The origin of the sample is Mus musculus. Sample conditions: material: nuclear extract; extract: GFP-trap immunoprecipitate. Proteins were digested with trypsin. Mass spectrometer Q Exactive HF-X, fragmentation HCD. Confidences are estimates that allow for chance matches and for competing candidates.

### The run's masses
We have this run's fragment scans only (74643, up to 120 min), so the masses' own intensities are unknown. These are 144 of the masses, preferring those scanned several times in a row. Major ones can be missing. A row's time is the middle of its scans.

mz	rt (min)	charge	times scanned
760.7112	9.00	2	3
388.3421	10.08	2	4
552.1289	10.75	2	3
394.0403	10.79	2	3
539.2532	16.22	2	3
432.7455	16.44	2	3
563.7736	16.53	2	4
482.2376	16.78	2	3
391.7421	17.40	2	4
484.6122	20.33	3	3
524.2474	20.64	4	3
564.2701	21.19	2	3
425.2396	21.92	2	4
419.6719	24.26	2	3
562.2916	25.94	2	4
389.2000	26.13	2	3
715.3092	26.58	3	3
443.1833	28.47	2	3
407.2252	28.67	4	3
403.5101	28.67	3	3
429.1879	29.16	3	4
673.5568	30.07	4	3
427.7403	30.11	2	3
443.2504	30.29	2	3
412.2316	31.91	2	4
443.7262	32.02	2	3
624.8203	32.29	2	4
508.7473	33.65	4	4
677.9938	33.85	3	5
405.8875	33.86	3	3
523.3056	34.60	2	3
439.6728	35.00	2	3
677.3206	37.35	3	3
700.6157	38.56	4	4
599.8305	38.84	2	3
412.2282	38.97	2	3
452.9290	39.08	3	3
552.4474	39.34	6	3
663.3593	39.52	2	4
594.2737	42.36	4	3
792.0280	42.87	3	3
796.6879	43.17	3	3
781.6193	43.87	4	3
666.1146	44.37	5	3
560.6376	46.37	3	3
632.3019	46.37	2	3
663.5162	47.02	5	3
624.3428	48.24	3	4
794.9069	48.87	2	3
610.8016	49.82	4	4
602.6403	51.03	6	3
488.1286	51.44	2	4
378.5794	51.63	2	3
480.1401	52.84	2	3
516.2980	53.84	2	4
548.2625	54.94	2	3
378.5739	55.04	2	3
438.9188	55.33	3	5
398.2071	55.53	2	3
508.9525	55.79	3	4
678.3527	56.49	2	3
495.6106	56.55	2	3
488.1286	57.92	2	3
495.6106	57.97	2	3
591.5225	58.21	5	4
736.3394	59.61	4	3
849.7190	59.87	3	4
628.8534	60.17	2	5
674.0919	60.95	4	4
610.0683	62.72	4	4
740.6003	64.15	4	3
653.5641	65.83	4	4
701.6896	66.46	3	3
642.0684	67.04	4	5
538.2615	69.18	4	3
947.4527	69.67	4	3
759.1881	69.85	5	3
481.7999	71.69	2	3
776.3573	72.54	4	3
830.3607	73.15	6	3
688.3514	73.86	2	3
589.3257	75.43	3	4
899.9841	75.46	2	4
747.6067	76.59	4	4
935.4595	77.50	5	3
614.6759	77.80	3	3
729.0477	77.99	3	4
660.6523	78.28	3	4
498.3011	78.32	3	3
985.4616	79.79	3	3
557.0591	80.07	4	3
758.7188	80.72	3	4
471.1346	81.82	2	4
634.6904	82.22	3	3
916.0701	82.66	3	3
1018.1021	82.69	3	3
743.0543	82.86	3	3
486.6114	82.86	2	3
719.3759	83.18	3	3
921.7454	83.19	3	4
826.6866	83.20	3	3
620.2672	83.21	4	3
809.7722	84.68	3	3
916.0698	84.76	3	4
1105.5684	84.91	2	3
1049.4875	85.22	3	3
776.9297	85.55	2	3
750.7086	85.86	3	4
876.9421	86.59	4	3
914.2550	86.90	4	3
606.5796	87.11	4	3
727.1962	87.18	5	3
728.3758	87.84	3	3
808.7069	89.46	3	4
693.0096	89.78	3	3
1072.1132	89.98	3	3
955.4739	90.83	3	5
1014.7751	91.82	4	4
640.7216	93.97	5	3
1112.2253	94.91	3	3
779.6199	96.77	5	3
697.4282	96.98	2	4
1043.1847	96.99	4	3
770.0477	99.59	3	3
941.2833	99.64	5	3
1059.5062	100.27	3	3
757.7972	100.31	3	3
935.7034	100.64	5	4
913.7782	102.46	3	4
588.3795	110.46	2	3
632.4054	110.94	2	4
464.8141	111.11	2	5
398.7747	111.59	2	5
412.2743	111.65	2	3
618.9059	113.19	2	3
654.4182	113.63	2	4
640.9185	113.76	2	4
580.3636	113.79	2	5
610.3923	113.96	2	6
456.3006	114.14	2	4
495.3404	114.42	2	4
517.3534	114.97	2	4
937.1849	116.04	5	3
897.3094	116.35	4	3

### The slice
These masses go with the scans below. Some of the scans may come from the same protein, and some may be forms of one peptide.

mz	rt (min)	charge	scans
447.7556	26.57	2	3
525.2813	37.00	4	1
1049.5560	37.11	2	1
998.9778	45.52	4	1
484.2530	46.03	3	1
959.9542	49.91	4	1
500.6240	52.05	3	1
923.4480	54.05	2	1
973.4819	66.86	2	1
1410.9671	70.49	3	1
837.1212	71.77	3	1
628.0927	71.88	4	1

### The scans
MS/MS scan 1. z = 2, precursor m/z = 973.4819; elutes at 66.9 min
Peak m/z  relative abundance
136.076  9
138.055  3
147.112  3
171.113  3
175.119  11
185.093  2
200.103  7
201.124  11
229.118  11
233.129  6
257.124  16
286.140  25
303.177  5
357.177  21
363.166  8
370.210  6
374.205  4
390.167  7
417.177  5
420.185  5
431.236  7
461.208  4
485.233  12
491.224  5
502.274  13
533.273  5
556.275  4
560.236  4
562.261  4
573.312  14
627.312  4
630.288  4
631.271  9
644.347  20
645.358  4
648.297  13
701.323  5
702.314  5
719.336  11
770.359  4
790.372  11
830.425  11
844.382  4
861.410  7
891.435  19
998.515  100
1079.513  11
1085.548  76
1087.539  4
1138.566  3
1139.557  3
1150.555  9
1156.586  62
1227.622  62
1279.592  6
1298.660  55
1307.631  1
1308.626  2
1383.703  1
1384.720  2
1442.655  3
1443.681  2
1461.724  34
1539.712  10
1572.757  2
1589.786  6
Possible peptides:
1. DLGAQYAAASPAWAAAQQR [99%]
Identified fragments: 136.08 = imm(Y) | 171.11 = internal LG | 175.12 = y1 | 185.09 = internal SP | 200.10 = internal AQ | 201.12 = a2 | 229.12 = b2 | 257.12 = internal QQ | 286.14 = b3 | 303.18 = y2 | 357.18 = b4 | 363.17 = internal AQY | 370.21 = internal LGAQ | 420.19 = internal GAQY | 431.24 = y3 | 485.23 = b5 | 502.27 = y4 | 573.31 = y5 | 630.29 = b6-H2O | 631.27 = b6-NH3 | 644.35 = y6 | 648.30 = b6 | 701.32 = b7-H2O | 702.31 = b7-NH3 | 719.34 = b7 | 790.37 = b8 | 830.43 = y7 | 844.38 = b9-NH3 | 861.41 = b9 | 998.52 = y9 | 1085.55 = y10 | 1138.57 = y11-H2O | 1139.56 = y11-NH3 | 1156.59 = y11 | 1227.62 = y12 | 1298.66 = y13 | 1461.72 = y14 | 1572.76 = y15-NH3 | 1589.79 = y15

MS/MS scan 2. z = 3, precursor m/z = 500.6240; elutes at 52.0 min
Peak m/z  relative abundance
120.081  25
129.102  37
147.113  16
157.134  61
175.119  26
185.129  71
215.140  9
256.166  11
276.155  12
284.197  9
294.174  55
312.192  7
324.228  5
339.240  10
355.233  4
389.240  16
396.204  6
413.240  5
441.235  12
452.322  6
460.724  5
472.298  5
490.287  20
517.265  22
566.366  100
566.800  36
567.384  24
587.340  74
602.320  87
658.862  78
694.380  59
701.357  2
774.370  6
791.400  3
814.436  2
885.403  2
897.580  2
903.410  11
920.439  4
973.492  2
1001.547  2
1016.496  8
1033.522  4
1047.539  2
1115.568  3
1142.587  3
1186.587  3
Possible peptides: none found

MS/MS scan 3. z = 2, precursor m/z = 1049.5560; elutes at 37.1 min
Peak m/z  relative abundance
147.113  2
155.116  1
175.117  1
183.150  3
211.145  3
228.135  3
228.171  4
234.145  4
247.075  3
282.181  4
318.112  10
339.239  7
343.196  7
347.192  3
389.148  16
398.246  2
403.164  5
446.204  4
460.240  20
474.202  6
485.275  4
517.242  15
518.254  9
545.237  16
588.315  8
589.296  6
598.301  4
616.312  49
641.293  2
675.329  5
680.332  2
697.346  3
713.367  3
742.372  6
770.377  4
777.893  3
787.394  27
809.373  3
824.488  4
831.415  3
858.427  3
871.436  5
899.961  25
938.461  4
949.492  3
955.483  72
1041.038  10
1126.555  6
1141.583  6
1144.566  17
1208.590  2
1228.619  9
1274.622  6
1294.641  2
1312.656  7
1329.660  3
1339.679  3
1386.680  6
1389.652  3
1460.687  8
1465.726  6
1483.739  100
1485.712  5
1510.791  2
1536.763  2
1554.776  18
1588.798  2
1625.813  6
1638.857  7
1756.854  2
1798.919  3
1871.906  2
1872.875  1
Possible peptides:
1. LSVPLKADGKEEGVSQPESK [99%]
Identified fragments: 147.11 = y1 | 234.15 = y2 | 282.18 = b3-H2O | 460.24 = y4 | 675.33 = y6 | 824.49 = b8 | 831.42 = y8 | 899.96 = y17(2+) | 949.49 = y18(2+) | 1041.04 = prec-NH3(2+) | 1274.62 = y12 | 1389.65 = y13 | 1460.69 = y14 | 1588.80 = y15 | 1638.86 = b16 | 1798.92 = y17
Probably co-isolated: VKDMAAPGTSSVPAPTAGNAEK, charge 2, m/z 1050.03; its peaks: 228.17 = b2 | 343.20 = b3 | 347.19 = y3 | 518.25 = y5 | 589.30 = y6 | 616.31 = b6 | 713.37 = b7 | 787.39 = y8 | 858.43 = y9 | 871.44 = b9 | 955.48 = y10 | 1141.58 = y12 | 1144.57 = b12 | 1228.62 = y13 | 1312.66 = b14 | 1329.66 = y14 | 1386.68 = y15 | 1483.74 = y16 | 1554.78 = y17 | 1625.81 = y18 | 1756.85 = y19

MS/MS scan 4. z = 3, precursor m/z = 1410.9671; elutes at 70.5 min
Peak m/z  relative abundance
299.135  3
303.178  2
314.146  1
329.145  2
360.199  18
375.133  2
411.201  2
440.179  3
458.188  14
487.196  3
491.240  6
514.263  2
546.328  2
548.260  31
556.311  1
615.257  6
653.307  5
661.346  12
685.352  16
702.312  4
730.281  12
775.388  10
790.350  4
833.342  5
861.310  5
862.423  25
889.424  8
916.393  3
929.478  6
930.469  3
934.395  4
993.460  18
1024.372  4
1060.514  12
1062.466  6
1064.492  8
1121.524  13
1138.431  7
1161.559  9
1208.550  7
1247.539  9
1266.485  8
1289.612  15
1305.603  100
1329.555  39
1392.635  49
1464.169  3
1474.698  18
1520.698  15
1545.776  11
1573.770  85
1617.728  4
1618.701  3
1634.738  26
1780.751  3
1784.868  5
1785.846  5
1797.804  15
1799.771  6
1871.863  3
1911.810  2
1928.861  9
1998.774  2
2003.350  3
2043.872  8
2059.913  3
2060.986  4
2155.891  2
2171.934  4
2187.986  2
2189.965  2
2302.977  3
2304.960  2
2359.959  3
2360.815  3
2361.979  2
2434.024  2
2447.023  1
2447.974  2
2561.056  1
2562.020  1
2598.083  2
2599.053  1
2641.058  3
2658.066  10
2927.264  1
Possible peptides:
1. KVPGSSEPFMTQGQVPNSGMQDMYNQSPSGAMSNLGMGQR [99%]
Identified fragments: 299.14 = internal PNS | 303.18 = y2 | 314.15 = internal QGQ | 329.15 = internal PGSS | 360.20 = y3 | 375.13 = internal MQD | 458.19 = internal PGSSE | 487.20 = internal PNSGM | 491.24 = y4 | 548.26 = y5 | 556.31 = b6 | 615.26 = internal PNSGMQ | 653.31 = y13(2+) | 661.35 = y6 | 685.35 = b7 | 775.39 = y7 | 862.42 = y8 | 929.48 = b9 | 993.46 = y9 | 1060.51 = b10 | 1064.49 = y10 | 1121.52 = y11 | 1161.56 = b11 | 1208.55 = y12 | 1289.61 = b12 | 1305.60 = y13 | 1329.56 = y25(2+) | 1392.64 = y14 | 1474.70 = b14 | 1520.70 = y15 | 1545.78 = a15 | 1573.77 = b15 | 1617.73 = y16-NH3 | 1634.74 = y16 | 1780.75 = y17-NH3 | 1784.87 = b17 | 1797.80 = y17 | 1911.81 = y18-NH3 | 1928.86 = y18 | 2043.87 = y19 | 2171.93 = y20 | 2302.98 = y21 | 2359.96 = y22 | 2447.02 = y23 | 2561.06 = y24 | 2641.06 = y25-NH3

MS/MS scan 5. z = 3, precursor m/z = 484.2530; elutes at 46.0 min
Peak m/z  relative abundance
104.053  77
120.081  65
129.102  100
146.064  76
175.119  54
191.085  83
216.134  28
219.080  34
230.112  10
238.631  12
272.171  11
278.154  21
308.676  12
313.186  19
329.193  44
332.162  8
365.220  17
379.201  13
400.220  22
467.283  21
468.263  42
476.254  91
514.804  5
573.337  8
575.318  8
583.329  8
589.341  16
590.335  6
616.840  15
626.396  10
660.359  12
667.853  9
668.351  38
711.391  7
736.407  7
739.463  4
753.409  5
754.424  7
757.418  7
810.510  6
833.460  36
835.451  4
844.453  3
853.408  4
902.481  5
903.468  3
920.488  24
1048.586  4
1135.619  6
Possible peptides:
1. MSPSKSPFLPTMK [99%]
Identified fragments: 104.05 = imm(M) | 120.08 = imm(F) | 129.10 = y1-H2O | 191.09 = a2 | 216.13 = internal SK | 219.08 = b2 | 238.63 = y4(2+) | 278.15 = y2 | 313.19 = internal PSK | 332.16 = internal SPF | 379.20 = y3 | 400.22 = internal SPSK | 476.25 = y4 | 589.34 = y5 | 616.84 = y11(2+) | 660.36 = y12(2+) | 736.41 = y6 | 833.46 = y7 | 902.48 = y8-H2O | 903.47 = y8-NH3 | 920.49 = y8 | 1048.59 = y9 | 1135.62 = y10

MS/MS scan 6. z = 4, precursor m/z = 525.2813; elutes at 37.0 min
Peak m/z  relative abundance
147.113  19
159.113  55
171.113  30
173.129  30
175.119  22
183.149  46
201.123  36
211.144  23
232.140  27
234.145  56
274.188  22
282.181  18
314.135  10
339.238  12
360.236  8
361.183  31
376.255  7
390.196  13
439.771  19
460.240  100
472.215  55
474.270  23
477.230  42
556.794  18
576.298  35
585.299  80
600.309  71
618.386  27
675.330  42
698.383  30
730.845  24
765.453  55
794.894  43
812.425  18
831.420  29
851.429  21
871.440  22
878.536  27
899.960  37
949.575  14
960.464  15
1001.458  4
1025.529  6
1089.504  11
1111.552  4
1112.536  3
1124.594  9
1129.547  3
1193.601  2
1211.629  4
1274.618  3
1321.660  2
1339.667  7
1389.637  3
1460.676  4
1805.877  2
Same neutral mass as scan 3, in a different charge state and at about the same time. Recurring here: that scan's y2, y4, y6, y8, y12, y13, y14 and y17(2+).
Possible peptides:
1. LSVPLKADGKEEGVSQPESK [99%]
Identified fragments: 147.11 = y1 | 173.13 = a2 | 183.15 = internal PL-CO | 201.12 = b2 | 211.14 = internal PL | 234.15 = y2 | 282.18 = b3-H2O | 314.14 = internal PES | 339.24 = internal PLK | 460.24 = y4 | 600.31 = y17(3+) | 675.33 = y6 | 730.85 = y14(2+) | 794.89 = y15(2+) | 831.42 = y8 | 851.43 = y16(2+) | 899.96 = y17(2+) | 960.46 = y9 | 1089.50 = y10 | 1274.62 = y12 | 1389.64 = y13 | 1460.68 = y14
Probably co-isolated: READLLNNAVSNEK, charge 3, m/z 524.94; its peaks: 390.20 = y3 | 472.22 = b4 | 477.23 = y4 | 576.30 = y5 | 585.30 = b5 | 698.38 = b6 | 812.43 = b7

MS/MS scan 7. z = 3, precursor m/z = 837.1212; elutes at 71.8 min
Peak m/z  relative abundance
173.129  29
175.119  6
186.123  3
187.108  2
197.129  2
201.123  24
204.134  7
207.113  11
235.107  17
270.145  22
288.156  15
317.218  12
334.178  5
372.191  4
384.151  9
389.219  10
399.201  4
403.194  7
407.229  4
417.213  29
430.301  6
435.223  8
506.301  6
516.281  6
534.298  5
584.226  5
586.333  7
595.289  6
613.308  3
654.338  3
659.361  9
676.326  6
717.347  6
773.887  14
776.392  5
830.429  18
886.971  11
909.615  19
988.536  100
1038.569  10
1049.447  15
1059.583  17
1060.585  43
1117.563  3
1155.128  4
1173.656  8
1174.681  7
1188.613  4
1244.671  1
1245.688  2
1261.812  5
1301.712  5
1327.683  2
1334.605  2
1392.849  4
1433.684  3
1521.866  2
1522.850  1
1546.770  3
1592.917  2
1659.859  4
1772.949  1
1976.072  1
Possible peptides:
1. SLSFVPGNDAEMSKHPGLVLILGK [99%]
Identified fragments: 173.13 = a2 | 186.12 = y2-H2O | 187.11 = y2-NH3 | 197.13 = internal VP | 201.12 = b2 | 204.13 = y2 | 207.11 = internal SF-CO | 235.11 = internal SF | 270.15 = b3-H2O | 288.16 = b3 | 317.22 = y3 | 334.18 = internal SFV | 384.15 = internal PGND | 407.23 = a4 | 417.21 = b4-H2O | 430.30 = y4 | 435.22 = b4 | 506.30 = a5 | 516.28 = b5-H2O | 534.30 = b5 | 909.62 = y9 | 988.54 = y19(2+) | 1155.13 = y22(2+) | 1261.81 = y12 | 1392.85 = y13 | 1521.87 = y14 | 1592.92 = y15 | 1976.07 = y19

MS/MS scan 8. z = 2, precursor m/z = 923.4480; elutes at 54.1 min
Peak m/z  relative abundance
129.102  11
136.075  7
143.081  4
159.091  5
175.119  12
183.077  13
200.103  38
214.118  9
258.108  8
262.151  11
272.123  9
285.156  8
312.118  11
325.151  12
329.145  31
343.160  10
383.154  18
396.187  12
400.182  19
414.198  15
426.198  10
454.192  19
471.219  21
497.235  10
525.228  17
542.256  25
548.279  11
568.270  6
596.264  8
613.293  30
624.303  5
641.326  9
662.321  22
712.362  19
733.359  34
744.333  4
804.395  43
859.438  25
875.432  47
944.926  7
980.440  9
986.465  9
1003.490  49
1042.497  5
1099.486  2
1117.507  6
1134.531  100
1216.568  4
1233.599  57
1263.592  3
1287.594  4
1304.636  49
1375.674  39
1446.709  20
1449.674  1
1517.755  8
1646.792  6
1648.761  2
Possible peptides:
1. AQEAAAAVMQAAANSAQSR [99%]
Identified fragments: 143.08 = internal AA | 175.12 = y1 | 183.08 = b2-NH3 | 200.10 = b2 | 214.12 = internal AAA | 258.11 = internal QE | 262.15 = y2 | 272.12 = internal EAA | 285.16 = internal AAAA | 312.12 = b3-NH3 | 329.15 = b3 | 343.16 = internal EAAA | 383.15 = b4-NH3 | 400.18 = b4 | 454.19 = b5-NH3 | 471.22 = b5 | 525.23 = b6-NH3 | 542.26 = b6 | 548.28 = y5 | 596.26 = b7-NH3 | 613.29 = b7 | 662.32 = y6 | 712.36 = b8 | 733.36 = y7 | 804.40 = y8 | 875.43 = y9 | 986.47 = y10-NH3 | 1003.49 = y10 | 1042.50 = b11 | 1117.51 = y11-NH3 | 1134.53 = y11 | 1216.57 = y12-NH3 | 1233.60 = y12 | 1304.64 = y13 | 1375.67 = y14 | 1446.71 = y15 | 1517.76 = y16 | 1646.79 = y17

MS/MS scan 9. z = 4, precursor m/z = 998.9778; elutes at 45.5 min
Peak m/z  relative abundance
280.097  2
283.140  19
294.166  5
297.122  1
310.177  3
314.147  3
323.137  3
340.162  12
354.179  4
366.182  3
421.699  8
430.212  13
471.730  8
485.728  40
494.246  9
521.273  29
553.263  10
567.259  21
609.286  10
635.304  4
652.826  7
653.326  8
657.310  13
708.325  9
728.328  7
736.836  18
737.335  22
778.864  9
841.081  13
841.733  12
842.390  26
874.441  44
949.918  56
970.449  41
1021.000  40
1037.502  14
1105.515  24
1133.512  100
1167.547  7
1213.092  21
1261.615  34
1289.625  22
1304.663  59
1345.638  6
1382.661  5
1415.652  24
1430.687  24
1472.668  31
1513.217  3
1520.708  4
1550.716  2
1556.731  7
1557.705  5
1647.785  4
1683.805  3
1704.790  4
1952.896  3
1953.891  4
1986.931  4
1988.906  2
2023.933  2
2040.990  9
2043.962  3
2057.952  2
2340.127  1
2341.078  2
Possible peptides:
1. RHEAYGQQYPGQGPPTGQPPYGGHQPGLYPQQPNYK [90%]
Identified fragments: 283.14 = internal PGQ | 294.17 = b2 | 310.18 = y2 | 314.15 = internal GQQ | 340.16 = internal QPN | 354.18 = internal PQQ | 421.70 = b7(2+) | 485.73 = b8(2+) | 494.25 = b4 | 521.27 = y4 | 567.26 = b9(2+) | 657.31 = b5 | 708.33 = b12(2+) | 728.33 = b13-NH3(2+) | 736.84 = b13(2+) | 737.34 = b13(2+) 13C | 841.08 = y23(3+) | 842.39 = b7 | 874.44 = y7 | 970.45 = b8 | 1021.00 = y18(2+) | 1037.50 = y8 | 1105.52 = a9 | 1133.51 = b9 | 1289.63 = y24(2+) | 1304.66 = y11 | 1415.65 = b12 | 1430.69 = y27(2+) | 1472.67 = b13 | 1952.90 = b18 | 1953.89 = b18 13C | 2040.99 = y18

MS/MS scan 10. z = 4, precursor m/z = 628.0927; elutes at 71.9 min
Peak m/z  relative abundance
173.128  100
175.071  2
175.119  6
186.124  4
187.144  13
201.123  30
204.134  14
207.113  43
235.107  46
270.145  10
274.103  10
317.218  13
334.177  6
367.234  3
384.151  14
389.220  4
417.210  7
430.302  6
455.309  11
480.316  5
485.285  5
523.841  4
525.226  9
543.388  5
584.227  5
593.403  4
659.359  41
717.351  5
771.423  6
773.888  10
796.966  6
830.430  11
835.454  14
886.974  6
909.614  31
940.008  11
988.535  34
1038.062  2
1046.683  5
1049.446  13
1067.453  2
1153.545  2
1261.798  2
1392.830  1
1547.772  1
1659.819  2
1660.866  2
Same neutral mass as scan 7, in a different charge state and at about the same time. Recurring here: that scan's b2, y2, y3, y4, y9, y12, y13 and y19(2+).
Possible peptides:
1. SLSFVPGNDAEMSKHPGLVLILGK [99%]
Identified fragments: 173.13 = a2 | 186.12 = y2-H2O | 201.12 = b2 | 204.13 = y2 | 207.11 = internal SF-CO | 235.11 = internal SF | 270.15 = b3-H2O | 317.22 = y3 | 334.18 = internal SFV | 367.23 = internal PGLV | 384.15 = internal PGND | 417.21 = b4-H2O | 430.30 = y4 | 455.31 = y9(2+) | 480.32 = internal PGLVL | 523.84 = y10(2+) | 543.39 = y5 | 584.23 = internal PGNDAE | 593.40 = internal PGLVLI | 659.36 = y19(3+) | 796.97 = y15(2+) | 909.61 = y9 | 940.01 = y18(2+) | 988.54 = y19(2+) | 1038.06 = y20(2+) | 1261.80 = y12 | 1392.83 = y13

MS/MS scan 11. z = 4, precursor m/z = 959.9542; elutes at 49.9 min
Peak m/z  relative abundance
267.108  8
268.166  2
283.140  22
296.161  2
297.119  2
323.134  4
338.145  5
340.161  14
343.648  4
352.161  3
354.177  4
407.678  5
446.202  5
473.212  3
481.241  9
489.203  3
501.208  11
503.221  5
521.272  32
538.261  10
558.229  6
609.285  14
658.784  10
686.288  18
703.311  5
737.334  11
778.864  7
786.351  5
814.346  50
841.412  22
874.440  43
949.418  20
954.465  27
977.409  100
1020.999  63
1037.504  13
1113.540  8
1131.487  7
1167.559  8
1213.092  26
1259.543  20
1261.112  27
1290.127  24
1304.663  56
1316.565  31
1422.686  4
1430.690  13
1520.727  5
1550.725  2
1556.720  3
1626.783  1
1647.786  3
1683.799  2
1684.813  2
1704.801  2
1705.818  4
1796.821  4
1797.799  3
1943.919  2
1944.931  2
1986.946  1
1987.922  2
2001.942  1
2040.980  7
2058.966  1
Compared with scan 9, this peptide measures about 156.09 Da lighter. Recurring here: scan 9's y4, y7, y8, y11, y18, y18(2+) and y27(2+). Shifted by that mass, divided by the ion's charge: scan 9's b4 to 338.15 (b3 here), b5 to 501.21 (b4 here), b7 to 686.29 (b6 here), b7(2+) to 343.65 (b6(2+) here), b8 to 814.35 (b7 here).
Possible peptides:
1. HEAYGQQYPGQGPPTGQPPYGGHQPGLYPQQPNYK [99%]
Identified fragments: 267.11 = b2 | 268.17 = internal PGL | 283.14 = internal PGQ | 296.16 = internal PPT | 338.15 = b3 | 340.16 = internal QPN | 343.65 = b6(2+) | 354.18 = internal PQQ | 407.68 = b7(2+) | 446.20 = internal QYPG | 473.21 = a4 | 481.24 = internal PPTGQ | 489.20 = b8(2+) | 501.21 = b4 | 503.22 = internal QPNY | 521.27 = y4 | 558.23 = b5 | 658.78 = b12(2+) | 686.29 = b6 | 786.35 = a7 | 814.35 = b7 | 874.44 = y7 | 949.42 = a8 | 977.41 = b8 | 1021.00 = y18(2+) | 1037.50 = y8 | 1113.54 = y20(2+) | 1131.49 = b10 | 1259.54 = b11 | 1261.11 = y23(2+) | 1304.66 = y11 | 1316.57 = b12 | 1430.69 = y27(2+) | 1943.92 = y17 | 1944.93 = y17 13C | 2040.98 = y18

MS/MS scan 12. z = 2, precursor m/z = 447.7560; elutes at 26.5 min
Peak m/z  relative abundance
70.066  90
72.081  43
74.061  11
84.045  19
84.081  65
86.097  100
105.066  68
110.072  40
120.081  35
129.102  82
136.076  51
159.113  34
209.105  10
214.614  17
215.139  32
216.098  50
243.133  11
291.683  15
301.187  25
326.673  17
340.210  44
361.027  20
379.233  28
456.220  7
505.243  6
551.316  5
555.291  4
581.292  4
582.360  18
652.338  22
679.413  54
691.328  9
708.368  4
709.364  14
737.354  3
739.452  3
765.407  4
Possible peptides:
1. SQPPLAPGK [90%]
Identified fragments: 70.07 = imm(P) | 84.05 = imm(Q-NH3) | 84.08 = imm(K-NH3) | 86.10 = imm(L/I) | 129.10 = y1-H2O | 216.10 = b2 | 291.68 = y6(2+) | 301.19 = y3 | 340.21 = y7(2+) | 379.23 = internal PPLA | 582.36 = y6 | 679.41 = y7

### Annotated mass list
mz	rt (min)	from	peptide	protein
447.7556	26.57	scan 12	SQPPLAPGK	Arid1b
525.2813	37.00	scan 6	LSVPLKADGKEEGVSQPESK	Arid1b
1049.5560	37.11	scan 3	LSVPLKADGKEEGVSQPESK	Arid1b
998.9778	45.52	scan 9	RHEAYGQQYPGQGPPTGQPPYGGHQPGLYPQQPNYK	Arid1b
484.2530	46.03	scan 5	MSPSKSPFLPTMK	Arid1b
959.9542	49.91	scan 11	HEAYGQQYPGQGPPTGQPPYGGHQPGLYPQQPNYK	Arid1b
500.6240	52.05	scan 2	not assigned	-
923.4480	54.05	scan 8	AQEAAAAVMQAAANSAQSR	Arid1b
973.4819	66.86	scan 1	DLGAQYAAASPAWAAAQQR	Arid1b
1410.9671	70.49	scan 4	KVPGSSEPFMTQGQVPNSGMQDMYNQSPSGAMSNLGMGQR	Arid1b
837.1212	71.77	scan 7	SLSFVPGNDAEMSKHPGLVLILGK	Arid1b
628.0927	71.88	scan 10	SLSFVPGNDAEMSKHPGLVLILGK	Arid1b

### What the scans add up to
- Scans 1, 3, 4, 5, 6, 7, 8, 9, 10, 11 and 12: 9 peptides of AT-rich interactive domain-containing protein 1B (Arid1b, E9Q4N7). These scans cover residues 552-570, 717-725, 946-964, 1028-1047, 1344-1383, 1395-1430, 1624-1636 and 2011-2034 of its 2306 residues.